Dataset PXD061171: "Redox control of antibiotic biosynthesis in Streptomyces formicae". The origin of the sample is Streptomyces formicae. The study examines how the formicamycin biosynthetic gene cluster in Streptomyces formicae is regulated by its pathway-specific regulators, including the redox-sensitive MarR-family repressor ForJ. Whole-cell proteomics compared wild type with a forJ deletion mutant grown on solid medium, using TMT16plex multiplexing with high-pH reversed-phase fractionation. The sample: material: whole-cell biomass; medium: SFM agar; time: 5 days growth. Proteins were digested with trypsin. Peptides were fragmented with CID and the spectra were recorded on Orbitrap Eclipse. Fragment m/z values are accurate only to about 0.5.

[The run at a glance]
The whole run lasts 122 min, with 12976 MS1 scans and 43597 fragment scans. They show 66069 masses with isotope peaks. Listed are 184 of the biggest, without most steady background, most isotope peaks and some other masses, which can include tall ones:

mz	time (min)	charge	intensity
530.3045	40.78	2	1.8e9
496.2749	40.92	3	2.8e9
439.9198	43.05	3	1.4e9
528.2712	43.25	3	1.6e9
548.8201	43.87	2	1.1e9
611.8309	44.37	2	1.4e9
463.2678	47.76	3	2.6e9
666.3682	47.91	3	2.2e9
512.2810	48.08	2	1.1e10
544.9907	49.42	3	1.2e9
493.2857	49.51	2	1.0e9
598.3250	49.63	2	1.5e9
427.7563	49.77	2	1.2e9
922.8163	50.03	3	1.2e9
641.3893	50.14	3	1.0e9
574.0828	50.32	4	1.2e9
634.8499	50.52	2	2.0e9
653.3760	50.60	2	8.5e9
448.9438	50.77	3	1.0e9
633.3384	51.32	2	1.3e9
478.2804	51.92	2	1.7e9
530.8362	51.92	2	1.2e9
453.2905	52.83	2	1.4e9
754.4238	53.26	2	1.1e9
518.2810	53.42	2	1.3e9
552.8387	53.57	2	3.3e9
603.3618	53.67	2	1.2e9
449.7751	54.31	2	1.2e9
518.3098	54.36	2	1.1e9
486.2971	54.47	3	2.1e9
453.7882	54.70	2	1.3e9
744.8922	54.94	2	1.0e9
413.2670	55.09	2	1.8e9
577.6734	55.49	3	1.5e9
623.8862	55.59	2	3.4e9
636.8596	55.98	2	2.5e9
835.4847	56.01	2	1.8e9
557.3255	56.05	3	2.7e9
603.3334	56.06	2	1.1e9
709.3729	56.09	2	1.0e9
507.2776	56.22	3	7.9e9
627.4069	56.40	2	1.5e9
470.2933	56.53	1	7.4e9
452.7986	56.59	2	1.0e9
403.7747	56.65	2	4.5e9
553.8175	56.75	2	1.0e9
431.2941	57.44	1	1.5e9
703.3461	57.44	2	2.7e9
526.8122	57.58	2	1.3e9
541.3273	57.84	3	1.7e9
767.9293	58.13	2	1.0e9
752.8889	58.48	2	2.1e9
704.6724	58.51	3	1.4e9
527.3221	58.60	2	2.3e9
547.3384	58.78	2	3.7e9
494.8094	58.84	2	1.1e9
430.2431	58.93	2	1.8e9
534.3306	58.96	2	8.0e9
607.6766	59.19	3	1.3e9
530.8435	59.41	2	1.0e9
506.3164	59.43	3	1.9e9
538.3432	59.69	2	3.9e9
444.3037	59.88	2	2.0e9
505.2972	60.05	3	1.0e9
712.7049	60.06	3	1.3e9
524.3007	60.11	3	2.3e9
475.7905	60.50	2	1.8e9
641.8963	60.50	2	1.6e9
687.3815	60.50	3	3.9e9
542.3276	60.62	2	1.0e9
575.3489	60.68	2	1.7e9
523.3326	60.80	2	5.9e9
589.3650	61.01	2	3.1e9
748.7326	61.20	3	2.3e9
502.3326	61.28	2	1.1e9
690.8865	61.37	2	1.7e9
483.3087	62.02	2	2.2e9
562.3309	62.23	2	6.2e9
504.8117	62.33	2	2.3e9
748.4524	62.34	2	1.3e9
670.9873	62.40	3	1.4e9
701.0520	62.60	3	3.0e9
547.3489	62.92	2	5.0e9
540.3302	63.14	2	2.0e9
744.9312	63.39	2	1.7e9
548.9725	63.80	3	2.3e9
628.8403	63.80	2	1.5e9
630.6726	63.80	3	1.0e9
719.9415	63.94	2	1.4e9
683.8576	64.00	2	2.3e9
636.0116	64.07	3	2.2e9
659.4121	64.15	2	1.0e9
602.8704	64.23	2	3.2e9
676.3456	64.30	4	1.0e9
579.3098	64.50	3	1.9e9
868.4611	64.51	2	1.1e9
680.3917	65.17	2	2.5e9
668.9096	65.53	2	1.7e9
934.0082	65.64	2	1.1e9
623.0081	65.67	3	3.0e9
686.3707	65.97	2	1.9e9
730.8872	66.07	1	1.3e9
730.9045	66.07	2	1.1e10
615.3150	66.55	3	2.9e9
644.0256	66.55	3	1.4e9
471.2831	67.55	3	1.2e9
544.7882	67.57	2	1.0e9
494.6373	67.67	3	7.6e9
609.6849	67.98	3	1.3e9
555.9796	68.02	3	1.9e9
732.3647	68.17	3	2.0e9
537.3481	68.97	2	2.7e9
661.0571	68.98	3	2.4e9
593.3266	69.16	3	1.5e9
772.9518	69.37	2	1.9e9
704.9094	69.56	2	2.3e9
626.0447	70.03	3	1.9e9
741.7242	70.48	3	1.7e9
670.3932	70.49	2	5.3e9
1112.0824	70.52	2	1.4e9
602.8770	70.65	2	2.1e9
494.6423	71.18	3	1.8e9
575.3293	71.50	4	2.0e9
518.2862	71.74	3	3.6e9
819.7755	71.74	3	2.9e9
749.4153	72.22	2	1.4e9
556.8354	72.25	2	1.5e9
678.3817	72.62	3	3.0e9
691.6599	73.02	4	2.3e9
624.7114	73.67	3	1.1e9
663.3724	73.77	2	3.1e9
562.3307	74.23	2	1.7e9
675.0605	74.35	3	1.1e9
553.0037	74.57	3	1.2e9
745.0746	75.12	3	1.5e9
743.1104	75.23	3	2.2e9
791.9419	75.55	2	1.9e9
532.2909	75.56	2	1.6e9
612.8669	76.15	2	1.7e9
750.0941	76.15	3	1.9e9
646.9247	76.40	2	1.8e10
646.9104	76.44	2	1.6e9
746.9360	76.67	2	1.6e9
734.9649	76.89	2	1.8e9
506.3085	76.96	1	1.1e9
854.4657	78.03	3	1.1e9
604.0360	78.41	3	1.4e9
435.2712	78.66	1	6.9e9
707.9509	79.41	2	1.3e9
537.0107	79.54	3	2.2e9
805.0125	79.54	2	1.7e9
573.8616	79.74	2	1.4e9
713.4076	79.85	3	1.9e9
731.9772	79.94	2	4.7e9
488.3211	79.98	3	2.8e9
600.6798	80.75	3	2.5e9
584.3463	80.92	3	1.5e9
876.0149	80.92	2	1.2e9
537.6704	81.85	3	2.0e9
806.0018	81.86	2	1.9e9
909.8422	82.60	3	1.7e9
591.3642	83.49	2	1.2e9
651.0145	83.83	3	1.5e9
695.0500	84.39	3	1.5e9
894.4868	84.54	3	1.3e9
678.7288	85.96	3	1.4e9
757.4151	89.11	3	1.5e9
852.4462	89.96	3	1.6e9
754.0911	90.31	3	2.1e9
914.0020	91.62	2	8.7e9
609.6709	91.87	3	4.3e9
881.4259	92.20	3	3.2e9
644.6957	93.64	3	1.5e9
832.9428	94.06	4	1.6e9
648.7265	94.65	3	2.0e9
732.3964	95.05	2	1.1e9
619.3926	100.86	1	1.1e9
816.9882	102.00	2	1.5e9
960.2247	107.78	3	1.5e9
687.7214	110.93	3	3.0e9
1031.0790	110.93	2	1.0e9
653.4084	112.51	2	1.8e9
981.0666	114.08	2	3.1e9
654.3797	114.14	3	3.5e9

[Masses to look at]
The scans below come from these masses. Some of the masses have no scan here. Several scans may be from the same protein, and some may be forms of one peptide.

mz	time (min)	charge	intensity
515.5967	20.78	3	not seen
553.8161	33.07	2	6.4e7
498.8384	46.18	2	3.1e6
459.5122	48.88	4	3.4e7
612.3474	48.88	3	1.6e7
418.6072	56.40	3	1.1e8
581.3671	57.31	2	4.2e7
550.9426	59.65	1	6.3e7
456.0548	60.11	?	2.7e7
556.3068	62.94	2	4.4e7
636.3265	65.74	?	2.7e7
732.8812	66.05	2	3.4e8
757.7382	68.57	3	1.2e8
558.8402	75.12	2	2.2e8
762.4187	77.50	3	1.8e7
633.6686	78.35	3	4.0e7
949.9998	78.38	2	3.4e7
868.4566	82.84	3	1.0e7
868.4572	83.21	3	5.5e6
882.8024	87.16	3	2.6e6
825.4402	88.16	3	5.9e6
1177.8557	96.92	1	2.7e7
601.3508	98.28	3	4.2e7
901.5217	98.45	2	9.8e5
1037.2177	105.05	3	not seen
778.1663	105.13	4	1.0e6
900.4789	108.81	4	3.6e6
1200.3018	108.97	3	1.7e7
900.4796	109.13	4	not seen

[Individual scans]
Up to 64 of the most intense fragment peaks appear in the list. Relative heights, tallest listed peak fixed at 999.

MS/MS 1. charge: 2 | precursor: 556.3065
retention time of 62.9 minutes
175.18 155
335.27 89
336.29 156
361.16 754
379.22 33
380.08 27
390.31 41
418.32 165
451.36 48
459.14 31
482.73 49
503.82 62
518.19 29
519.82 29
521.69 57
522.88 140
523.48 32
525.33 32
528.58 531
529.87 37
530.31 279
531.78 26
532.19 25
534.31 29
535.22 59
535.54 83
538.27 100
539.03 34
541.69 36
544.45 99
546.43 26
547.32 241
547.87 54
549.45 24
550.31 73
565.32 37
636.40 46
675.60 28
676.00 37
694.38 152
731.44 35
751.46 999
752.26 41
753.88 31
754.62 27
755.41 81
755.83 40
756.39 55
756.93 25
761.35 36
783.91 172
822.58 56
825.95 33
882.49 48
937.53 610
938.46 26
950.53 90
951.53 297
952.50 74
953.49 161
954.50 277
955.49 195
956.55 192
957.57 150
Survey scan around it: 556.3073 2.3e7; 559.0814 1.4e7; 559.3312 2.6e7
Assignment: (tmtpro)-IFADADR (confidence 98%)
Source protein: Arogenate dehydrogenase (KY5_1658c, A0A291Q596)
Peaks accounted for: y1 at 175.18; y3 at 361.16; a1 at 390.31; b1 at 418.32; y4-NH3 at 459.14; y5-NH3 at 530.31; b2 at 565.32; b3 at 636.40; y6 at 694.38; b4 at 751.46; b4 iso1 at 752.26; b5 at 822.58; b6 at 937.53; b6 iso1 at 938.46

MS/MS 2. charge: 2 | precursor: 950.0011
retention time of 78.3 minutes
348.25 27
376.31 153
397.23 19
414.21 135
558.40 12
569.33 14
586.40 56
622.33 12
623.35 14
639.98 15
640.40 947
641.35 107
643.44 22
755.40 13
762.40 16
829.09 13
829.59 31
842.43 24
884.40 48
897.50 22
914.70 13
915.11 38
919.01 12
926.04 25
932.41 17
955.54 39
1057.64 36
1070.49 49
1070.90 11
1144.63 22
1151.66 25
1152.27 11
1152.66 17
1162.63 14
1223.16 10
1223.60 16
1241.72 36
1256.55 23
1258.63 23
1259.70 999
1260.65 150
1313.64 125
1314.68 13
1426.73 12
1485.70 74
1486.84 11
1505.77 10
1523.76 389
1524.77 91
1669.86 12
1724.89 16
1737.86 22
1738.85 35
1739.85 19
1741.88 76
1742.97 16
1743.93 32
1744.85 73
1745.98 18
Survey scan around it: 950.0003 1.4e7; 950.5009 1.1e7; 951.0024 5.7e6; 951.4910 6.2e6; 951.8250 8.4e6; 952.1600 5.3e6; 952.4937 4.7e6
Assignment: (tmtpro)-APIGWDLSDPEPAAR (confidence 99%)
Source protein: Enoyl-[acyl-carrier-protein] reductase [NADH] (KY5_6749, A0A291QJR2)
Peaks accounted for: a1 at 348.25; b1 at 376.31; y4 at 414.21; a3 at 558.40; b3 at 586.40; y6 at 640.40; y6 iso1 at 641.35; b4 at 643.44; b5 at 829.59; y8 at 842.43; y9 at 955.54; b7 at 1057.64; y10 at 1070.49; b8 at 1144.63; b9-H2O at 1241.72; y11 at 1256.55; b9 at 1259.70; b9 iso1 at 1260.65; y12 at 1313.64; y12 iso1 at 1314.68; b11 at 1485.70; b11 iso1 at 1486.84; y14-H2O at 1505.77; y14 at 1523.76; y14 iso1 at 1524.77; b14 at 1724.89

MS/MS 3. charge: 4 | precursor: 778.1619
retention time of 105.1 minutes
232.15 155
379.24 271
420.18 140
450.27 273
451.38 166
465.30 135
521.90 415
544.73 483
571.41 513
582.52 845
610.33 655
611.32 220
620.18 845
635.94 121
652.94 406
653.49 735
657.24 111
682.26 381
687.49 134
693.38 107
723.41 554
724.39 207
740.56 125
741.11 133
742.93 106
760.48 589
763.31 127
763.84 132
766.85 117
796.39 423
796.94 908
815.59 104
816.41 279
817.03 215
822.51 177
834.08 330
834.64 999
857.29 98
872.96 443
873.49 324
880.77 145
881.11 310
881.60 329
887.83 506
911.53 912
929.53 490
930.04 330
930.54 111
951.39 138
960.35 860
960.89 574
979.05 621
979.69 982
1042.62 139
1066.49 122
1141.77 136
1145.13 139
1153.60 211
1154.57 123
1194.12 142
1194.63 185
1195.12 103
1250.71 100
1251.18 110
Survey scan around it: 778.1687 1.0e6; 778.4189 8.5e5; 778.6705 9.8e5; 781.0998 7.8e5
Assignment: (tmtpro)-EIC(cam)DK(tmtpro)YDVLLVSDEVIC(cam)AFGR (confidence 99%)
Source protein: Omega-amino acid--pyruvate aminotransferase (KY5_5809c, A0A291QH32)
Peaks accounted for: y2 at 232.15; y3 at 379.24; y4 at 450.27; y5 at 610.33; y5 iso1 at 611.32; y6 at 723.41; y6 iso1 at 724.39; b7²⁺ at 766.85; b8²⁺ at 816.41; y7 or b4 at 822.51; b9²⁺ at 872.96; b10²⁺ at 929.53; y8 at 951.39; b11²⁺ at 979.05; y9 at 1066.49; y10 at 1153.60; y10 iso1 at 1154.57; b15²⁺ at 1194.63; b16²⁺ at 1250.71

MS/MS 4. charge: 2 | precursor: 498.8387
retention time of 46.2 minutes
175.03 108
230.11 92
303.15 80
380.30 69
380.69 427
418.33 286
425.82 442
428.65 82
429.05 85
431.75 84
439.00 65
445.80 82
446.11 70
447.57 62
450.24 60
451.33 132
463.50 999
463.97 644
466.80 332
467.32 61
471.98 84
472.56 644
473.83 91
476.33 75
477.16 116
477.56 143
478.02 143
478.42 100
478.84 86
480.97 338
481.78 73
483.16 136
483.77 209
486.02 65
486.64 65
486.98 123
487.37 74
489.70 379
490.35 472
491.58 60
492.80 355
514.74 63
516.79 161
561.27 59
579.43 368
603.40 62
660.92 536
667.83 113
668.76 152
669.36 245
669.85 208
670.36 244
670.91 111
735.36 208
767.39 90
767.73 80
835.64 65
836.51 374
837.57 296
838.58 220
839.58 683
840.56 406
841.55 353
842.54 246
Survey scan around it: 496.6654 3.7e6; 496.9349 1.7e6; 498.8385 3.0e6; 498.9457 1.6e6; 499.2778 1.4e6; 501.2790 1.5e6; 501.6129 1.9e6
Assignment: unknown

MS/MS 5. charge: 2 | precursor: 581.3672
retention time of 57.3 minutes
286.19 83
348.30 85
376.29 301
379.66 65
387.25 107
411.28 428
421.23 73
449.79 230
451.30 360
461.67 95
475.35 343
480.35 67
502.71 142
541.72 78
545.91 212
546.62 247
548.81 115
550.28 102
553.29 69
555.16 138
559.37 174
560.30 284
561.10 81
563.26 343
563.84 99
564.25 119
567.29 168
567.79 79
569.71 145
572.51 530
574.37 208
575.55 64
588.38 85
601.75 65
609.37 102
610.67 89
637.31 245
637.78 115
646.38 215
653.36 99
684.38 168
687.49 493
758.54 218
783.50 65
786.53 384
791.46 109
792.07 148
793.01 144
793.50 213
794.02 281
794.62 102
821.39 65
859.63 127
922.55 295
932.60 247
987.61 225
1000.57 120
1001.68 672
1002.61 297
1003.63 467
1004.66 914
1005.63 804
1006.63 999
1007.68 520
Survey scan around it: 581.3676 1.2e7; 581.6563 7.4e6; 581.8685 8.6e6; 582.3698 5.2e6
Assignment: (tmtpro)-AVVLATGAR (confidence 99%)
Source protein: Sarcosine oxidase alpha subunit (KY5_7305, A0A291QLI4)
Peaks accounted for: y3-NH3 at 286.19; a1 at 348.30; b1 at 376.29; y4-NH3 at 387.25; b2 or y5 at 475.35; precursor-H2O²⁺ at 572.51; b3 at 574.37; b3 iso1 at 575.55; y6 at 588.38; y7 at 687.49; b5 at 758.54; y8 at 786.53; b6 at 859.63; b8 at 987.61

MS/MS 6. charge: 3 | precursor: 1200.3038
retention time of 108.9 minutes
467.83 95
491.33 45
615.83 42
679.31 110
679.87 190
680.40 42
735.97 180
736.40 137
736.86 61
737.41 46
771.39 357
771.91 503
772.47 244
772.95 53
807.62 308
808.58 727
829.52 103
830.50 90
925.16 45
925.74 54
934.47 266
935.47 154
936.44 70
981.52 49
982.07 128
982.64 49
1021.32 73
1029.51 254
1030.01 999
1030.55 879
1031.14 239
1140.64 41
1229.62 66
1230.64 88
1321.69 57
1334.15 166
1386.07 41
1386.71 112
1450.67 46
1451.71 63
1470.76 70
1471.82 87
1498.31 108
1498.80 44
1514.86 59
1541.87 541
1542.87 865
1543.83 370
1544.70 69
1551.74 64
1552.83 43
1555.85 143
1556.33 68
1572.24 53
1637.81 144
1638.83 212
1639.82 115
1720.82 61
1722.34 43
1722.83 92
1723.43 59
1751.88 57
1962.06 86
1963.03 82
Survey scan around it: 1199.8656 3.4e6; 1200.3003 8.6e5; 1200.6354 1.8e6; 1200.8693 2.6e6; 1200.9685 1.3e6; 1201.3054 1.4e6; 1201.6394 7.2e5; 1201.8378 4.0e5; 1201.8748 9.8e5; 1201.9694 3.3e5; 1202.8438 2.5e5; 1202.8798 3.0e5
Assignment: (tmtpro)-ADDRGDPVVQLAPPLISTQETFDEIEGILR (confidence 90%)
Source protein: Omega-amino acid--pyruvate aminotransferase (KY5_5809c, A0A291QH32)
Peaks accounted for: b6²⁺ at 467.83; b2 at 491.33; b10²⁺ at 679.31; b11²⁺ at 735.97; b12²⁺ at 771.91; y7 at 829.52; b15²⁺ at 925.16; b6 at 934.47; b6 iso1 at 935.47; y18²⁺ at 1030.01; b9 at 1229.62; y11 at 1321.69; b11 at 1470.76; b12 at 1541.87; y14 at 1637.81; b13 at 1638.83; b13 iso1 at 1639.82; b16 at 1962.06; b16 iso1 at 1963.03

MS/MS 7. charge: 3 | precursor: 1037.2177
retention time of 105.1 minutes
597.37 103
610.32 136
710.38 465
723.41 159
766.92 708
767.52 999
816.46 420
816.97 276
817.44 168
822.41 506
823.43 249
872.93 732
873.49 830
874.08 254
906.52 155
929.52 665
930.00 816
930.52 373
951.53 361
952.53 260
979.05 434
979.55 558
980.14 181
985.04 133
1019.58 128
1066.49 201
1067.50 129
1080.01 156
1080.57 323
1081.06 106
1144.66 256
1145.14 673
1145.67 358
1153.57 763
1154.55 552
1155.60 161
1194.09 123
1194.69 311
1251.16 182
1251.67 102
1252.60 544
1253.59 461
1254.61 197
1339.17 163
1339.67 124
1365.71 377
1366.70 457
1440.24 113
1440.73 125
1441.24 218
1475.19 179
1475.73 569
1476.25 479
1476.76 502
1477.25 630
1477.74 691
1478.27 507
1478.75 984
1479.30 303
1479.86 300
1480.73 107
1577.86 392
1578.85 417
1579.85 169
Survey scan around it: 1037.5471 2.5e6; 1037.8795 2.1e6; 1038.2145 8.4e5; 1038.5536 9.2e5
Same neutral mass as scan 3, in a different charge state and at about the same time. Shared peaks include scan 3's b10²⁺, b11²⁺, b16²⁺, y5, y6, y8, y9 and y10.
Assignment: (tmtpro)-EIC(cam)DK(tmtpro)YDVLLVSDEVIC(cam)AFGR (confidence 90%)
Source protein: Omega-amino acid--pyruvate aminotransferase (KY5_5809c, A0A291QH32)
Peaks accounted for: y5 at 610.32; y6 at 723.41; b7²⁺ at 766.92; b8²⁺ at 816.46; y7 or b4 at 822.41; b9²⁺ at 872.93; b10²⁺ at 930.00; y8 at 951.53; y8 iso1 at 952.53; b11²⁺ at 979.05; y9 at 1066.49; y9 iso1 at 1067.50; b13²⁺ at 1080.57; y17²⁺ or b14²⁺ at 1144.66; y10 at 1153.57; y10 iso1 at 1154.55; b15²⁺ at 1194.09; b16²⁺ at 1251.16; y11 at 1252.60; y11 iso1 at 1253.59; y20²⁺ at 1339.17; y12 at 1365.71; b18²⁺ at 1366.70; b19²⁺ at 1440.24; y13 at 1478.75; y14 at 1577.86; y14 iso1 at 1578.85

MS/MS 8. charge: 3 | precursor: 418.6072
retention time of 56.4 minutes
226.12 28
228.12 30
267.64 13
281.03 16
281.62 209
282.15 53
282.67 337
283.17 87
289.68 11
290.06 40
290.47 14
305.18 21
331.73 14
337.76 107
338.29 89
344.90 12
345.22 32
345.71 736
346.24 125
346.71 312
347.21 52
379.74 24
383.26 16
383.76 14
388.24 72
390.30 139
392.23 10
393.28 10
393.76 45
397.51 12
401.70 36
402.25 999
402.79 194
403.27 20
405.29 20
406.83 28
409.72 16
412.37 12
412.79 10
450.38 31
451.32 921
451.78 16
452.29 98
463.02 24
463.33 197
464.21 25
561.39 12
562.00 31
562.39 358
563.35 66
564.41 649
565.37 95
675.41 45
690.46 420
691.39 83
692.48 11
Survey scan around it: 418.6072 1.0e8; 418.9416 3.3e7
Assignment: (tmtpro)-SGILAGK(tmtpro) (confidence 70%) / none of these (confidence 30%)
Source protein: Enoyl-[acyl-carrier-protein] reductase [NADH] (KY5_6749, A0A291QJR2), if the peptide is right
Peaks accounted for: b4²⁺ at 338.29; b6²⁺ at 402.25; y1 at 451.32; b3 at 562.39; b3 iso1 at 563.35; b4 at 675.41

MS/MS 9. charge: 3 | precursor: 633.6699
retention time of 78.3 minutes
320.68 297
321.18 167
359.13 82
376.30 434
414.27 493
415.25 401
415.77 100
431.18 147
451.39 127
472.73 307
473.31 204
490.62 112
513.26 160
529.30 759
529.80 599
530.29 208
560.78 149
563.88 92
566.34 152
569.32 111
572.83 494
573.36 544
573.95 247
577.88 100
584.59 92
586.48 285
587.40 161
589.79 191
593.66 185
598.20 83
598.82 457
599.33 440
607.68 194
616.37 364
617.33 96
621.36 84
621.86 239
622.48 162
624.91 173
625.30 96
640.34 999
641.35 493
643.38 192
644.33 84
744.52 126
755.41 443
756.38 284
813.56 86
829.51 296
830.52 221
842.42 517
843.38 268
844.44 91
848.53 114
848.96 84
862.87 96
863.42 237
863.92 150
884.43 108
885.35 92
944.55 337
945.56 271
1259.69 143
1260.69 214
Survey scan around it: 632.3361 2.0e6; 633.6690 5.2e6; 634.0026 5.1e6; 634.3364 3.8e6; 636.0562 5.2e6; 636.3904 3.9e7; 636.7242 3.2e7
Same neutral mass as scan 2, in a different charge state and at about the same time. The peaks in common include scan 2's b1, b3, b4, b5, b9, y4, y6 and y8.
Assignment: (tmtpro)-APIGWDLSDPEPAAR (confidence 99%)
Source protein: Enoyl-[acyl-carrier-protein] reductase [NADH] (KY5_6749, A0A291QJR2)
Peaks accounted for: y6²⁺ at 320.68; b1 at 376.30; y4 at 414.27; b2 at 473.31; b7²⁺ at 529.30; b8-H2O²⁺ at 563.88; b8²⁺ at 572.83; b3 at 586.48; b9-H2O²⁺ at 621.36; y6 at 640.34; y6 iso1 at 641.35; b4 at 643.38; b4 iso1 at 644.33; y7 at 755.41; y7 iso1 at 756.38; b5 at 829.51; y8 at 842.42; y8 iso1 at 843.38; b6 at 944.55; b9 at 1259.69

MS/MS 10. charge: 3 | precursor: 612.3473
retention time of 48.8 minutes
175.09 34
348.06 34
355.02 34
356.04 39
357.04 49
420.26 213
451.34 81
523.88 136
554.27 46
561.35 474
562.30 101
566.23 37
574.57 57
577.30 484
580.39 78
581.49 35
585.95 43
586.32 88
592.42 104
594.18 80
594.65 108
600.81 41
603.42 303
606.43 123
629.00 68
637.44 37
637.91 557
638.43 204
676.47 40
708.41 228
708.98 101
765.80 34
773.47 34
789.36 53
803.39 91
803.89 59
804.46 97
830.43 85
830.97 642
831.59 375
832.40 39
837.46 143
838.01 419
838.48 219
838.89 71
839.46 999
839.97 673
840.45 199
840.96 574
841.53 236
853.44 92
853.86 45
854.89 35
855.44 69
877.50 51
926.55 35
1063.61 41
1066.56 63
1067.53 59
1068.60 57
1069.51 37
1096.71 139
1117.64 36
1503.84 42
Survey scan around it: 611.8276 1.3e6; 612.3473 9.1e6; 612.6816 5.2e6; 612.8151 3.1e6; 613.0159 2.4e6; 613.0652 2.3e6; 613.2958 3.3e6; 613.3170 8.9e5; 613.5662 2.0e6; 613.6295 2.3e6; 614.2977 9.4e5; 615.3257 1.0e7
Assignment: (tmtpro)-DK(tmtpro)GHLDSLADR (confidence 99%)
Source protein: Enoyl-[acyl-carrier-protein] reductase [NADH] (KY5_6749, A0A291QJR2)
Peaks accounted for: y1 at 175.09; b1 at 420.26; b4²⁺ at 523.88; y5 at 561.35; y5 iso1 at 562.30; b5²⁺ at 580.39; precursor-H2O³⁺ at 606.43; b6-H2O²⁺ at 629.00; b6²⁺ at 637.91; y6 at 676.47; y10²⁺ at 708.41; b9²⁺ at 773.47; y7 at 789.36; b10²⁺ at 830.97; y8 at 926.55

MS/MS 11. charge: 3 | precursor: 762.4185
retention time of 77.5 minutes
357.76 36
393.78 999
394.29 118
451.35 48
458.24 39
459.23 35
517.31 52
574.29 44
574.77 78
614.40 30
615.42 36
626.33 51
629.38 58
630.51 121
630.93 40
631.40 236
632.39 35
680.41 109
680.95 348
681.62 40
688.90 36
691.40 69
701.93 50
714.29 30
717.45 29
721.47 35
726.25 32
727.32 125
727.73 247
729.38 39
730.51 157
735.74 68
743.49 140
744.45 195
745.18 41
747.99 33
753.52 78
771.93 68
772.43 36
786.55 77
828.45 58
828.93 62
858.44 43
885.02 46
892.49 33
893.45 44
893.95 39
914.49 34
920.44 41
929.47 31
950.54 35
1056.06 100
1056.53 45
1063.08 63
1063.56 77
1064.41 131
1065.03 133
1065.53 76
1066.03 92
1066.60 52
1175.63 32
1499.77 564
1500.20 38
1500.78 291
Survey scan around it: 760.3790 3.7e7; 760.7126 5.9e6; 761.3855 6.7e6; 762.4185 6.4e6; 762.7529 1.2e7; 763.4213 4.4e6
Assignment: (tmtpro)-LRPDPGGLSTEDLIAGVDR (confidence 99%)
Source protein: TldD family protein, Actinobacterial subgroup (KY5_1721, A0A291Q4W2)
Peaks accounted for: b4²⁺ at 393.78; y5 at 517.31; y6 at 630.51; y14²⁺ at 701.93; y7 at 743.49; b12²⁺ at 771.93; b4 at 786.55; b13²⁺ at 828.45; y8 at 858.44; b14²⁺ at 885.02; b18²⁺ at 1056.06; y11 at 1175.63; y15 at 1499.77

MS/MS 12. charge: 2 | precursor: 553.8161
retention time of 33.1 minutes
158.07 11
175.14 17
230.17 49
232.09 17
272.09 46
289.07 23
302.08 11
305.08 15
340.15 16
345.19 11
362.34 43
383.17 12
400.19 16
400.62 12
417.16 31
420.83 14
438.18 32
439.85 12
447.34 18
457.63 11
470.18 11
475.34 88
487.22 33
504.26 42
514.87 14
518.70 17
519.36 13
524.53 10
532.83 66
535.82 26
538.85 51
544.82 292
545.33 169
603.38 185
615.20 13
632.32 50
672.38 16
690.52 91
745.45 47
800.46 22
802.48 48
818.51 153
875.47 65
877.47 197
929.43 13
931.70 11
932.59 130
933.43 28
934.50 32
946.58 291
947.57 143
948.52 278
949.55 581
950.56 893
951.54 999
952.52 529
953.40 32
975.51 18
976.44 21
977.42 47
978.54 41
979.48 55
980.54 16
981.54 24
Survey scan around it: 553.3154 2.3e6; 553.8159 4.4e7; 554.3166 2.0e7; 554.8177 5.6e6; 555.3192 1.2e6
Assignment: (tmtpro)-GLQSQGGR (confidence 99%)
Source protein: Putative tellurium resistance protein (KY5_7943c, A0A291QML5)
Peaks accounted for: y3-NH3 at 272.09; y3 at 289.07; b1 at 362.34; y4 at 417.16; b2 at 475.34; y5-NH3 at 487.22; y5 at 504.26; precursor-H2O²⁺ at 544.82; b3 at 603.38; y6 at 632.32; b4 at 690.52; y7 at 745.45; b5-H2O at 800.46; b5 at 818.51; b6 at 875.47; b7 at 932.59; b7 iso1 at 933.43

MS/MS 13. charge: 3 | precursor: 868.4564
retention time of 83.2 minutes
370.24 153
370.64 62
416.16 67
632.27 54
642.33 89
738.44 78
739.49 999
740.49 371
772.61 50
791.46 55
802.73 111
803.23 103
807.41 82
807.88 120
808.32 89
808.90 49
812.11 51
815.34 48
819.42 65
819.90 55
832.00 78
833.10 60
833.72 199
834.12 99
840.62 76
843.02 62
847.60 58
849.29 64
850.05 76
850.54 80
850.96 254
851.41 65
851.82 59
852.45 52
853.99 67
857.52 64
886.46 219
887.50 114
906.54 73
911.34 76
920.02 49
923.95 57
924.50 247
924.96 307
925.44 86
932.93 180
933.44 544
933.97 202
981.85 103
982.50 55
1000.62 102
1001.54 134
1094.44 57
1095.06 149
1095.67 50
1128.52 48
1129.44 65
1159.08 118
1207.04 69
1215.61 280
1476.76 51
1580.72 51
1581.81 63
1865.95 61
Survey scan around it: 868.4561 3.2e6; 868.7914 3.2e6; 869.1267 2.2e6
Assignment: QHVESLIVQNDVLQNFPPEQLR (confidence 99%)
Source protein: Putative tellurium resistance protein (KY5_7943c, A0A291QML5)
Peaks accounted for: y6²⁺ at 370.24; y3 at 416.16; b11²⁺ at 632.27; y5 at 642.33; b13²⁺ at 738.44; y6 at 739.49; y6 iso1 at 740.49; b14²⁺ at 802.73; b7 at 807.41; y14-H2O²⁺ at 840.62; b15-H2O²⁺ at 850.54; y7 at 886.46; y7 iso1 at 887.50; b8 at 906.54; b16²⁺ at 933.44; b17²⁺ at 981.85; y8-H2O at 982.50; y8 at 1000.62; b19²⁺ at 1095.06; y9 at 1128.52; b20²⁺ at 1159.08; b21²⁺ at 1215.61

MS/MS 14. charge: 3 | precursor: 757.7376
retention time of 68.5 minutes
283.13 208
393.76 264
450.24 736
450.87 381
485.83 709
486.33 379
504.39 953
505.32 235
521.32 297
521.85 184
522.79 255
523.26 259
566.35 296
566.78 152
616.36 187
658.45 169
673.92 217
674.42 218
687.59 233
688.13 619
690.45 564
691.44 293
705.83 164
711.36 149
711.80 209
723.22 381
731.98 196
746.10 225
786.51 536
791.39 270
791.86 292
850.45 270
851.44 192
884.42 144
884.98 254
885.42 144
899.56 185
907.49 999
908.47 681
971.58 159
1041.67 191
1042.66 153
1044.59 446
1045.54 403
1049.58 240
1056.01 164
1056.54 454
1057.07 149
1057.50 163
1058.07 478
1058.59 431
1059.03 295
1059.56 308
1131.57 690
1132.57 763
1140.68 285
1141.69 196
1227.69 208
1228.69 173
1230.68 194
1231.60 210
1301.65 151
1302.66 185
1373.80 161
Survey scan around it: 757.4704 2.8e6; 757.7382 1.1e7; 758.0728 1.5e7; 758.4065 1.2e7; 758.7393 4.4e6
Assignment: (tmtpro)-AQPGQIAAVSHGC(cam)PSALFR (confidence 99%)
Source protein: TldD family protein, Actinobacterial subgroup (KY5_1721, A0A291Q4W2)
Peaks accounted for: b2-H2O at 486.33; b2 at 504.39; b2 iso1 at 505.32; y9²⁺ at 522.79; y10²⁺ at 566.35; b4 at 658.45; b11-H2O²⁺ at 673.92; y6 at 690.45; y6 iso1 at 691.44; b12²⁺ at 711.80; b5 at 786.51; b13²⁺ at 791.86; y7 at 850.45; y17²⁺ at 884.42; b6 at 899.56; y8 at 907.49; y8 iso1 at 908.47; b8 at 1041.67; b8 iso1 at 1042.66; y9 at 1044.59; y10 at 1131.57; b9 at 1140.68; b9 iso1 at 1141.69; b10 at 1227.69; b10 iso1 at 1228.69; y11 at 1230.68; y12 at 1301.65

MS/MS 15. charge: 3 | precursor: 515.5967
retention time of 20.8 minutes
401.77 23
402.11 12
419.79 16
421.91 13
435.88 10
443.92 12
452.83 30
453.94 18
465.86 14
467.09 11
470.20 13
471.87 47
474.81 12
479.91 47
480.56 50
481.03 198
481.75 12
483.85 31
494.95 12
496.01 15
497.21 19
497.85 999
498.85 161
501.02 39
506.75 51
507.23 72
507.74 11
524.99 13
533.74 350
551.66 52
Assignment: not identified

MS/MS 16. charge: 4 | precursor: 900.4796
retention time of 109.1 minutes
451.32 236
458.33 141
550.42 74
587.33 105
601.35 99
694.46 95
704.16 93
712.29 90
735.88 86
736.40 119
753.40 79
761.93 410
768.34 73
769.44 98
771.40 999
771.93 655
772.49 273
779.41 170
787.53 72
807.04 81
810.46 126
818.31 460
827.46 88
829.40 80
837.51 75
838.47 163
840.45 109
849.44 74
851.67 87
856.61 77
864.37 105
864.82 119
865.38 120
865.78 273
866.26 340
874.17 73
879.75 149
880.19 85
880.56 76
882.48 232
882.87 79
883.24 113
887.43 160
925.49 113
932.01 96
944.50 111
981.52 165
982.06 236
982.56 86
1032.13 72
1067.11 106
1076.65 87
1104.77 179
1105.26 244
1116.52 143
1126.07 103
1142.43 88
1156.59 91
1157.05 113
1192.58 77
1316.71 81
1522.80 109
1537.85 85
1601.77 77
Same neutral mass as scan 6, in a different charge state and at about the same time. Recurring here: scan 6's b11²⁺, b15²⁺ and y7.
Assignment: (tmtpro)-ADDRGDPVVQLAPPLISTQETFDEIEGILR (confidence 90%)
Source protein: Omega-amino acid--pyruvate aminotransferase (KY5_5809c, A0A291QH32)
Peaks accounted for: y4 at 458.33; y5 at 587.33; b11²⁺ at 735.88; b12²⁺ at 771.40; y7 at 829.40; b15²⁺ at 925.49; y8 at 944.50; y10 at 1192.58

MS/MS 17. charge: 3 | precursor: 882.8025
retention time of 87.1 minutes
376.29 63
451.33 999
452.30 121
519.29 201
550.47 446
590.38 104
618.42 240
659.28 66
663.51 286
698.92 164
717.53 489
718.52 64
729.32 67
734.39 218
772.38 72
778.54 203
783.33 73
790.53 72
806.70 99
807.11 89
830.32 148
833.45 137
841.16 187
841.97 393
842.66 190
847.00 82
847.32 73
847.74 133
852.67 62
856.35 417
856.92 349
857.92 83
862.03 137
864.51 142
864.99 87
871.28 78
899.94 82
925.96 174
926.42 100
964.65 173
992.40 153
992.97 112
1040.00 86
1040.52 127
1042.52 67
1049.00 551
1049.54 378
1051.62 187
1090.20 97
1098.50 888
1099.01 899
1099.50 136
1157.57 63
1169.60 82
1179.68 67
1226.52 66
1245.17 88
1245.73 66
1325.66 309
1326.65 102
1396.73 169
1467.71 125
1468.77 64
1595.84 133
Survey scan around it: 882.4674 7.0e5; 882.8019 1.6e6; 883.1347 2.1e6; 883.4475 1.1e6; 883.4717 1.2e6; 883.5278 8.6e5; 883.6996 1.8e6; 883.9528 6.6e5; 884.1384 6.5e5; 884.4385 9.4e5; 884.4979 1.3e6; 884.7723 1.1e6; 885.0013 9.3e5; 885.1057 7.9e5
Assignment: (tmtpro)-ATIGYDDEGVAAQSWDLVK(tmtpro) (confidence 99%)
Source protein: TldD family protein, Actinobacterial subgroup (KY5_1721, A0A291Q4W2)
Peaks accounted for: b1 at 376.29; y1 at 451.33; y1 iso1 at 452.30; y2 at 550.47; b3 at 590.38; y3 at 663.51; b11²⁺ at 698.92; b12²⁺ at 734.39; y4 at 778.54; b14²⁺ at 841.97; y13-H2O²⁺ at 852.67; b15-H2O²⁺ at 925.96; y5 at 964.65; b17-H2O²⁺ at 1040.00; b7 at 1040.52; b17²⁺ at 1049.00; y6 at 1051.62; b18²⁺ at 1099.01; b8 at 1169.60; y7 at 1179.68; b9 at 1226.52; b10 at 1325.66; b10 iso1 at 1326.65; b11 at 1396.73; b12 at 1467.71; b12 iso1 at 1468.77; b13 at 1595.84

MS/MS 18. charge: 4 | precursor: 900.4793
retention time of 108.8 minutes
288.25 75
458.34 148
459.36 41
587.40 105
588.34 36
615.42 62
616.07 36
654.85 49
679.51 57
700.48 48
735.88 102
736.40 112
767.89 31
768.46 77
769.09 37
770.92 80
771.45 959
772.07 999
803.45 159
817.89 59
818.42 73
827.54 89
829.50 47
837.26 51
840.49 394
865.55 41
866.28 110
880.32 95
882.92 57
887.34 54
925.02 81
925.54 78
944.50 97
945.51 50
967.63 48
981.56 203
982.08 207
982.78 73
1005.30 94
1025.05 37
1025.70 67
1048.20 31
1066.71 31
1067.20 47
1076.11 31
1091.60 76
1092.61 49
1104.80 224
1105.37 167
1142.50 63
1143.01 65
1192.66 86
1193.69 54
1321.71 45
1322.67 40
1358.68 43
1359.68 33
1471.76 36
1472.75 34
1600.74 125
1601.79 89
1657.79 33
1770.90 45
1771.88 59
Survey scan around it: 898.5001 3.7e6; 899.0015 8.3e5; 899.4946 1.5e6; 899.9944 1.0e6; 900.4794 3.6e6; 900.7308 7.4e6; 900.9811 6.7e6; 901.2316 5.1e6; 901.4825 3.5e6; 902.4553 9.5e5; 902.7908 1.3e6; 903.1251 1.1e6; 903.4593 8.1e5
Same precursor as scan 16 and at about the same time. Recurring here: scan 16's b11²⁺, b12²⁺, b15²⁺, y4, y5, y7, y8 and y10.
Assignment: (tmtpro)-ADDRGDPVVQLAPPLISTQETFDEIEGILR (confidence 99%)
Source protein: Omega-amino acid--pyruvate aminotransferase (KY5_5809c, A0A291QH32)
Peaks accounted for: y2 at 288.25; y4 at 458.34; y4 iso1 at 459.36; y5 at 587.40; b9²⁺ at 615.42; b10²⁺ at 679.51; y6 at 700.48; b11²⁺ at 735.88; b12²⁺ at 771.45; y7 at 829.50; b15²⁺ at 925.02; y8 at 944.50; y8 iso1 at 945.51; b17²⁺ at 1025.05; b18-H2O²⁺ at 1066.71; y9 at 1091.60; y9 iso1 at 1092.61; y10 at 1192.66; y10 iso1 at 1193.69; y11 at 1321.71; y11 iso1 at 1322.67

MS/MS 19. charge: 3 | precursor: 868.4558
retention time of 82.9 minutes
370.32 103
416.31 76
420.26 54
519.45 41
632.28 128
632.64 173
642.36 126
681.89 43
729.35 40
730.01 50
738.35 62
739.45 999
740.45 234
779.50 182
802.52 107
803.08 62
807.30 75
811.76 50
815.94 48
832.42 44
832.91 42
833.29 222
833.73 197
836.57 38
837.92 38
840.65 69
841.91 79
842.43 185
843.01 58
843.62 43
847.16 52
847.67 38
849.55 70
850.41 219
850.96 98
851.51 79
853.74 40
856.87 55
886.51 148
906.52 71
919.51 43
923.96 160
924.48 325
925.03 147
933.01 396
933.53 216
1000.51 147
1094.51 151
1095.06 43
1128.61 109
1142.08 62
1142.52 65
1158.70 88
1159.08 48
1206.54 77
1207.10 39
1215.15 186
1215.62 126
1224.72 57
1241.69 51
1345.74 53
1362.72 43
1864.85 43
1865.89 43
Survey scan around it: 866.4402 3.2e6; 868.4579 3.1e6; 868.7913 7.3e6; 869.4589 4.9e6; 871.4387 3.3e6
The same precursor as scan 13 and at about the same time. Recurring here: that scan's b21²⁺, y3, y5, y6, y6²⁺, y7, y8 and y9.
Assignment: QHVESLIVQNDVLQNFPPEQLR (confidence 99%)
Source protein: Putative tellurium resistance protein (KY5_7943c, A0A291QML5)
Peaks accounted for: y6²⁺ at 370.32; y3 at 416.31; b11²⁺ at 632.64; y5 at 642.36; b12²⁺ at 681.89; b13²⁺ at 738.35; y6 at 739.45; y6 iso1 at 740.45; a7 at 779.50; b14²⁺ at 802.52; y14²⁺ at 849.55; b15-H2O²⁺ at 850.41; y7 at 886.51; b8 at 906.52; b16-H2O²⁺ at 923.96; b16²⁺ at 933.01; y8 at 1000.51; b19²⁺ at 1094.51; y9 at 1128.61; b20²⁺ at 1158.70; b21²⁺ at 1215.15; y10-NH3 at 1224.72; y10 at 1241.69; b12-NH3 at 1345.74; b12 at 1362.72; b16 at 1864.85; b16 iso1 at 1865.89

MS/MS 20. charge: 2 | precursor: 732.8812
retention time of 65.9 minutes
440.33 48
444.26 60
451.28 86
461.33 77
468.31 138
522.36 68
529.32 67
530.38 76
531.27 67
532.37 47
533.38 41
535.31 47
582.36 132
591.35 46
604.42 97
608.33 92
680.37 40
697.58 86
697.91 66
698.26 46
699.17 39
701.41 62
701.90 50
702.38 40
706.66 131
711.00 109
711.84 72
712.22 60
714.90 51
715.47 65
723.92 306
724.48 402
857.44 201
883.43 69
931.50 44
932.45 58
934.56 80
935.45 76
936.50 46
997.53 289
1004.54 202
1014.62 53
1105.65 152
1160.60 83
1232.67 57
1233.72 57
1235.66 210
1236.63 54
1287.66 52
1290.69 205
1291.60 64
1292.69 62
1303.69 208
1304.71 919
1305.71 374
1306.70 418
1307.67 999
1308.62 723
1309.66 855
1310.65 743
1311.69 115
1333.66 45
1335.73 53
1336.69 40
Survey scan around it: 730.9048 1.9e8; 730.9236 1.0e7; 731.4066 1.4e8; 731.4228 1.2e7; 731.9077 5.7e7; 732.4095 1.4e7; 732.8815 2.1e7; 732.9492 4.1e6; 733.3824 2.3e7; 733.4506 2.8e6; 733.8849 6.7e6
Assignment: (tmtpro)-YNFQFTGQR (confidence 99%)
Source protein: TldD family protein, Actinobacterial subgroup (KY5_1721, A0A291Q4W2)
Peaks accounted for: a1 at 440.33; y4-NH3 at 444.26; y4 at 461.33; b1 at 468.31; b2 at 582.36; y5-NH3 at 591.35; y5 at 608.33; a3 at 701.41; precursor-H2O²⁺ at 723.92; b4 at 857.44; y7 at 883.43; y8 at 997.53; b5 at 1004.54; b6 at 1105.65; b8 at 1290.69; b8 iso1 at 1291.60

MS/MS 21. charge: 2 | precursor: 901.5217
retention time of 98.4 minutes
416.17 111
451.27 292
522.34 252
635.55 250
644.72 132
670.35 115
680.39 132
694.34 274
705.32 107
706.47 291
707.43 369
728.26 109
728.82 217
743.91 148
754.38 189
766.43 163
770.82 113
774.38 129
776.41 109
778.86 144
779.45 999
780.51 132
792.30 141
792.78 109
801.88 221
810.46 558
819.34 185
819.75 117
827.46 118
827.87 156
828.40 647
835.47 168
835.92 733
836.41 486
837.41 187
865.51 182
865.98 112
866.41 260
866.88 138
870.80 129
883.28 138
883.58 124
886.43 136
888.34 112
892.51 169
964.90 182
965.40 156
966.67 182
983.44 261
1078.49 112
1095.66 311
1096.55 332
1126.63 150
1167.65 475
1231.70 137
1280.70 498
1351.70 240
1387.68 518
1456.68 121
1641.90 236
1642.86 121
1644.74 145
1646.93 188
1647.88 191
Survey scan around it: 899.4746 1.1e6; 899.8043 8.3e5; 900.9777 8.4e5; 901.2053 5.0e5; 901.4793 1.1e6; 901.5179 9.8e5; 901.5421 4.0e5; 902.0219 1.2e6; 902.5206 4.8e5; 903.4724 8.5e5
Assignment: (tmtpro)-TWDEFIALAK(tmtpro) (confidence 99%)
Source protein: Putative ABC transporter solute-binding protein (KY5_0887c, A0A291Q342)
Peaks accounted for: y1 at 451.27; y2 at 522.34; y3 at 635.55; y4 at 706.47; b3 at 707.43; b4 at 836.41; b4 iso1 at 837.41; precursor-H2O²⁺ at 892.51; b5-H2O at 965.40; y6 at 966.67; b5 at 983.44; y7 at 1095.66; b6 at 1096.55; b7 at 1167.65; b8 at 1280.70; b9 at 1351.70

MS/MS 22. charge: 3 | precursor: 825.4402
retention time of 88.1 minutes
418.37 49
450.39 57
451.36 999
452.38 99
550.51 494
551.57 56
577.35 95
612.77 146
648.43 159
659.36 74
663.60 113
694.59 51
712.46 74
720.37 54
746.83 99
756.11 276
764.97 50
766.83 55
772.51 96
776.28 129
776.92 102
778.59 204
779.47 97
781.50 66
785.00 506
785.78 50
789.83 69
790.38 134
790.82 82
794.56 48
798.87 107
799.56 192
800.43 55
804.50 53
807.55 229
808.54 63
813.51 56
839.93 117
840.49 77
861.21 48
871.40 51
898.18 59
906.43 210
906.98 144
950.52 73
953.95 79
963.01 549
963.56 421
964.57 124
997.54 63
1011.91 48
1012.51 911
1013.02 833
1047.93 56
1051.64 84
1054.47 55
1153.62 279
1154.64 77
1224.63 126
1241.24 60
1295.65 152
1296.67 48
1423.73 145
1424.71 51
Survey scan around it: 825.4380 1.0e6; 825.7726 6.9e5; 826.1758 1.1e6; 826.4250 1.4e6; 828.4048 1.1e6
Compared with scan 17, the neutral mass is about 172.09 Da lighter. Recurring here: scan 17's y1, y2, y3, y4, y5 and y6. Moved by the same mass: that scan's b3 to 418.37 (b1 here), b8 to 997.54 (b6 here), b9 to 1054.47 (b7 here), b10 to 1153.62 (b8 here), b11 to 1224.63 (b9 here).
Assignment: (tmtpro)-IGYDDEGVAAQSWDLVK(tmtpro) (confidence 99%)
Source protein: TldD family protein, Actinobacterial subgroup (KY5_1721, A0A291Q4W2)
Peaks accounted for: b1 at 418.37; y1 at 451.36; y1 iso1 at 452.38; y2 at 550.51; y2 iso1 at 551.57; b8²⁺ at 577.35; b9²⁺ at 612.77; b10²⁺ at 648.43; y3 at 663.60; b11²⁺ at 712.46; b12-H2O²⁺ at 746.83; b12²⁺ at 756.11; y4 at 778.59; y4 iso1 at 779.47; b13-H2O²⁺ at 839.93; b14²⁺ at 906.43; b15-H2O²⁺ at 953.95; b15²⁺ at 963.01; y5 at 964.57; b6 at 997.54; b16²⁺ at 1012.51; y6 at 1051.64; b7 at 1054.47; b8 at 1153.62; b8 iso1 at 1154.64; b9 at 1224.63; b10 at 1295.65; b10 iso1 at 1296.67; b11 at 1423.73; b11 iso1 at 1424.71

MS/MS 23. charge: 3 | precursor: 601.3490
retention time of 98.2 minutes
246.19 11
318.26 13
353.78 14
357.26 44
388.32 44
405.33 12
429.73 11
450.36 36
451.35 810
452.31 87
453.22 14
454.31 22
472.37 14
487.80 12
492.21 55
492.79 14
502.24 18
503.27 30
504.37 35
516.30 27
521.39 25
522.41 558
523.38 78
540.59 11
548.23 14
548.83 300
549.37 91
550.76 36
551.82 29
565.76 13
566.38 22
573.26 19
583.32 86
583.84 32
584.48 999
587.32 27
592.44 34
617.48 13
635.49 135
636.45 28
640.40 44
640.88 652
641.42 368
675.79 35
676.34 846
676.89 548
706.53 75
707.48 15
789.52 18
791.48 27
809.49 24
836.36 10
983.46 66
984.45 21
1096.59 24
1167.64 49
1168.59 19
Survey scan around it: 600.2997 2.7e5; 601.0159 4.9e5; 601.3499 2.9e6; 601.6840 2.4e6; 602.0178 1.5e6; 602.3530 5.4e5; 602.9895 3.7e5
The same neutral mass as scan 21, at another charge and at about the same time. The peaks in common include scan 21's b5, b6, b7, y1, y2, y3 and y4.
Assignment: (tmtpro)-TWDEFIALAK(tmtpro) (confidence 99%)
Source protein: Putative ABC transporter solute-binding protein (KY5_0887c, A0A291Q342)
Peaks accounted for: y1 at 451.35; y1 iso1 at 452.31; b5²⁺ at 492.21; y2-H2O at 504.37; y2 at 522.41; y2 iso1 at 523.38; b6²⁺ or y7²⁺ at 548.83; b7²⁺ at 584.48; b2 at 592.44; y3 at 635.49; y3 iso1 at 636.45; b8²⁺ at 640.88; b9²⁺ at 676.34; y4 at 706.53; b5 at 983.46; b5 iso1 at 984.45; b6 at 1096.59; b7 at 1167.64; b7 iso1 at 1168.59

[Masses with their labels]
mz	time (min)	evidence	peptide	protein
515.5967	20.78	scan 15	not assigned	-
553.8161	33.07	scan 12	(tmtpro)-GLQSQGGR	Putative tellurium resistance protein (A0A291QML5)
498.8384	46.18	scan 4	not assigned	-
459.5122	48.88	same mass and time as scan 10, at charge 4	(tmtpro)-DK(tmtpro)GHLDSLADR	Enoyl-[acyl-carrier-protein] reductase [NADH] (A0A291QJR2)
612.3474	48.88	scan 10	(tmtpro)-DK(tmtpro)GHLDSLADR	Enoyl-[acyl-carrier-protein] reductase [NADH] (A0A291QJR2)
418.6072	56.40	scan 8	(tmtpro)-SGILAGK(tmtpro) (uncertain)	Enoyl-[acyl-carrier-protein] reductase [NADH] (A0A291QJR2), if the peptide is right
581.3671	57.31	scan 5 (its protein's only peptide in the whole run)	(tmtpro)-AVVLATGAR	Sarcosine oxidase alpha subunit (A0A291QLI4) (rests on one peptide)
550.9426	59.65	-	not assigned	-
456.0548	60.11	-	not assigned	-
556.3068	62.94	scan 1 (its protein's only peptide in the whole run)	(tmtpro)-IFADADR	Arogenate dehydrogenase (A0A291Q596) (rests on one peptide)
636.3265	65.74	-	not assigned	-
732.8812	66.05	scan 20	(tmtpro)-YNFQFTGQR	TldD family protein, Actinobacterial subgroup (A0A291Q4W2)
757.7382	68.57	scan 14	(tmtpro)-AQPGQIAAVSHGC(cam)PSALFR	TldD family protein, Actinobacterial subgroup (A0A291Q4W2)
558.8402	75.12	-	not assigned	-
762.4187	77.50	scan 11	(tmtpro)-LRPDPGGLSTEDLIAGVDR	TldD family protein, Actinobacterial subgroup (A0A291Q4W2)
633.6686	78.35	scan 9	(tmtpro)-APIGWDLSDPEPAAR	Enoyl-[acyl-carrier-protein] reductase [NADH] (A0A291QJR2)
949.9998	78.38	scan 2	(tmtpro)-APIGWDLSDPEPAAR	Enoyl-[acyl-carrier-protein] reductase [NADH] (A0A291QJR2)
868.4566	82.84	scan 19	QHVESLIVQNDVLQNFPPEQLR	Putative tellurium resistance protein (A0A291QML5)
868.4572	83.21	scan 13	QHVESLIVQNDVLQNFPPEQLR	Putative tellurium resistance protein (A0A291QML5)
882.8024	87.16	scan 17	(tmtpro)-ATIGYDDEGVAAQSWDLVK(tmtpro)	TldD family protein, Actinobacterial subgroup (A0A291Q4W2)
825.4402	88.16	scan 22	(tmtpro)-IGYDDEGVAAQSWDLVK(tmtpro)	TldD family protein, Actinobacterial subgroup (A0A291Q4W2)
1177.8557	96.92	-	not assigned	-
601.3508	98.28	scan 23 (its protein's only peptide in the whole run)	(tmtpro)-TWDEFIALAK(tmtpro)	Putative ABC transporter solute-binding protein (A0A291Q342) (rests on one peptide)
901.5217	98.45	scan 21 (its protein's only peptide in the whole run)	(tmtpro)-TWDEFIALAK(tmtpro)	Putative ABC transporter solute-binding protein (A0A291Q342) (rests on one peptide)
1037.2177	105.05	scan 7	(tmtpro)-EIC(cam)DK(tmtpro)YDVLLVSDEVIC(cam)AFGR	Omega-amino acid--pyruvate aminotransferase (A0A291QH32)
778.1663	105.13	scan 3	(tmtpro)-EIC(cam)DK(tmtpro)YDVLLVSDEVIC(cam)AFGR	Omega-amino acid--pyruvate aminotransferase (A0A291QH32)
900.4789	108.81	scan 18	(tmtpro)-ADDRGDPVVQLAPPLISTQETFDEIEGILR	Omega-amino acid--pyruvate aminotransferase (A0A291QH32)
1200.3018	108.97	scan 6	(tmtpro)-ADDRGDPVVQLAPPLISTQETFDEIEGILR	Omega-amino acid--pyruvate aminotransferase (A0A291QH32)
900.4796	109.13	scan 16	(tmtpro)-ADDRGDPVVQLAPPLISTQETFDEIEGILR	Omega-amino acid--pyruvate aminotransferase (A0A291QH32)

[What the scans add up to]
- Scans 2, 9 and 10: 2 peptides of Enoyl-[acyl-carrier-protein] reductase [NADH] (KY5_6749, A0A291QJR2). These scans cover residues 67-77 and 216-230 of its 259 residues. Scan 8 may belong here too.
- Scans 3, 6, 7, 16 and 18: 2 peptides of Omega-amino acid--pyruvate aminotransferase (KY5_5809c, A0A291QH32). These scans cover residues 248-268 and 420-449 of its 459 residues.
- Scans 11, 14, 17, 20 and 22: 5 peptides of TldD family protein, Actinobacterial subgroup (KY5_1721, A0A291Q4W2). These scans cover residues 322-340, 384-402, 419-427 and 476-494 of its 507 residues.
- Scans 12, 13 and 19: 2 peptides of Putative tellurium resistance protein (KY5_7943c, A0A291QML5). These scans cover residues 13-20 and 84-105 of its 181 residues.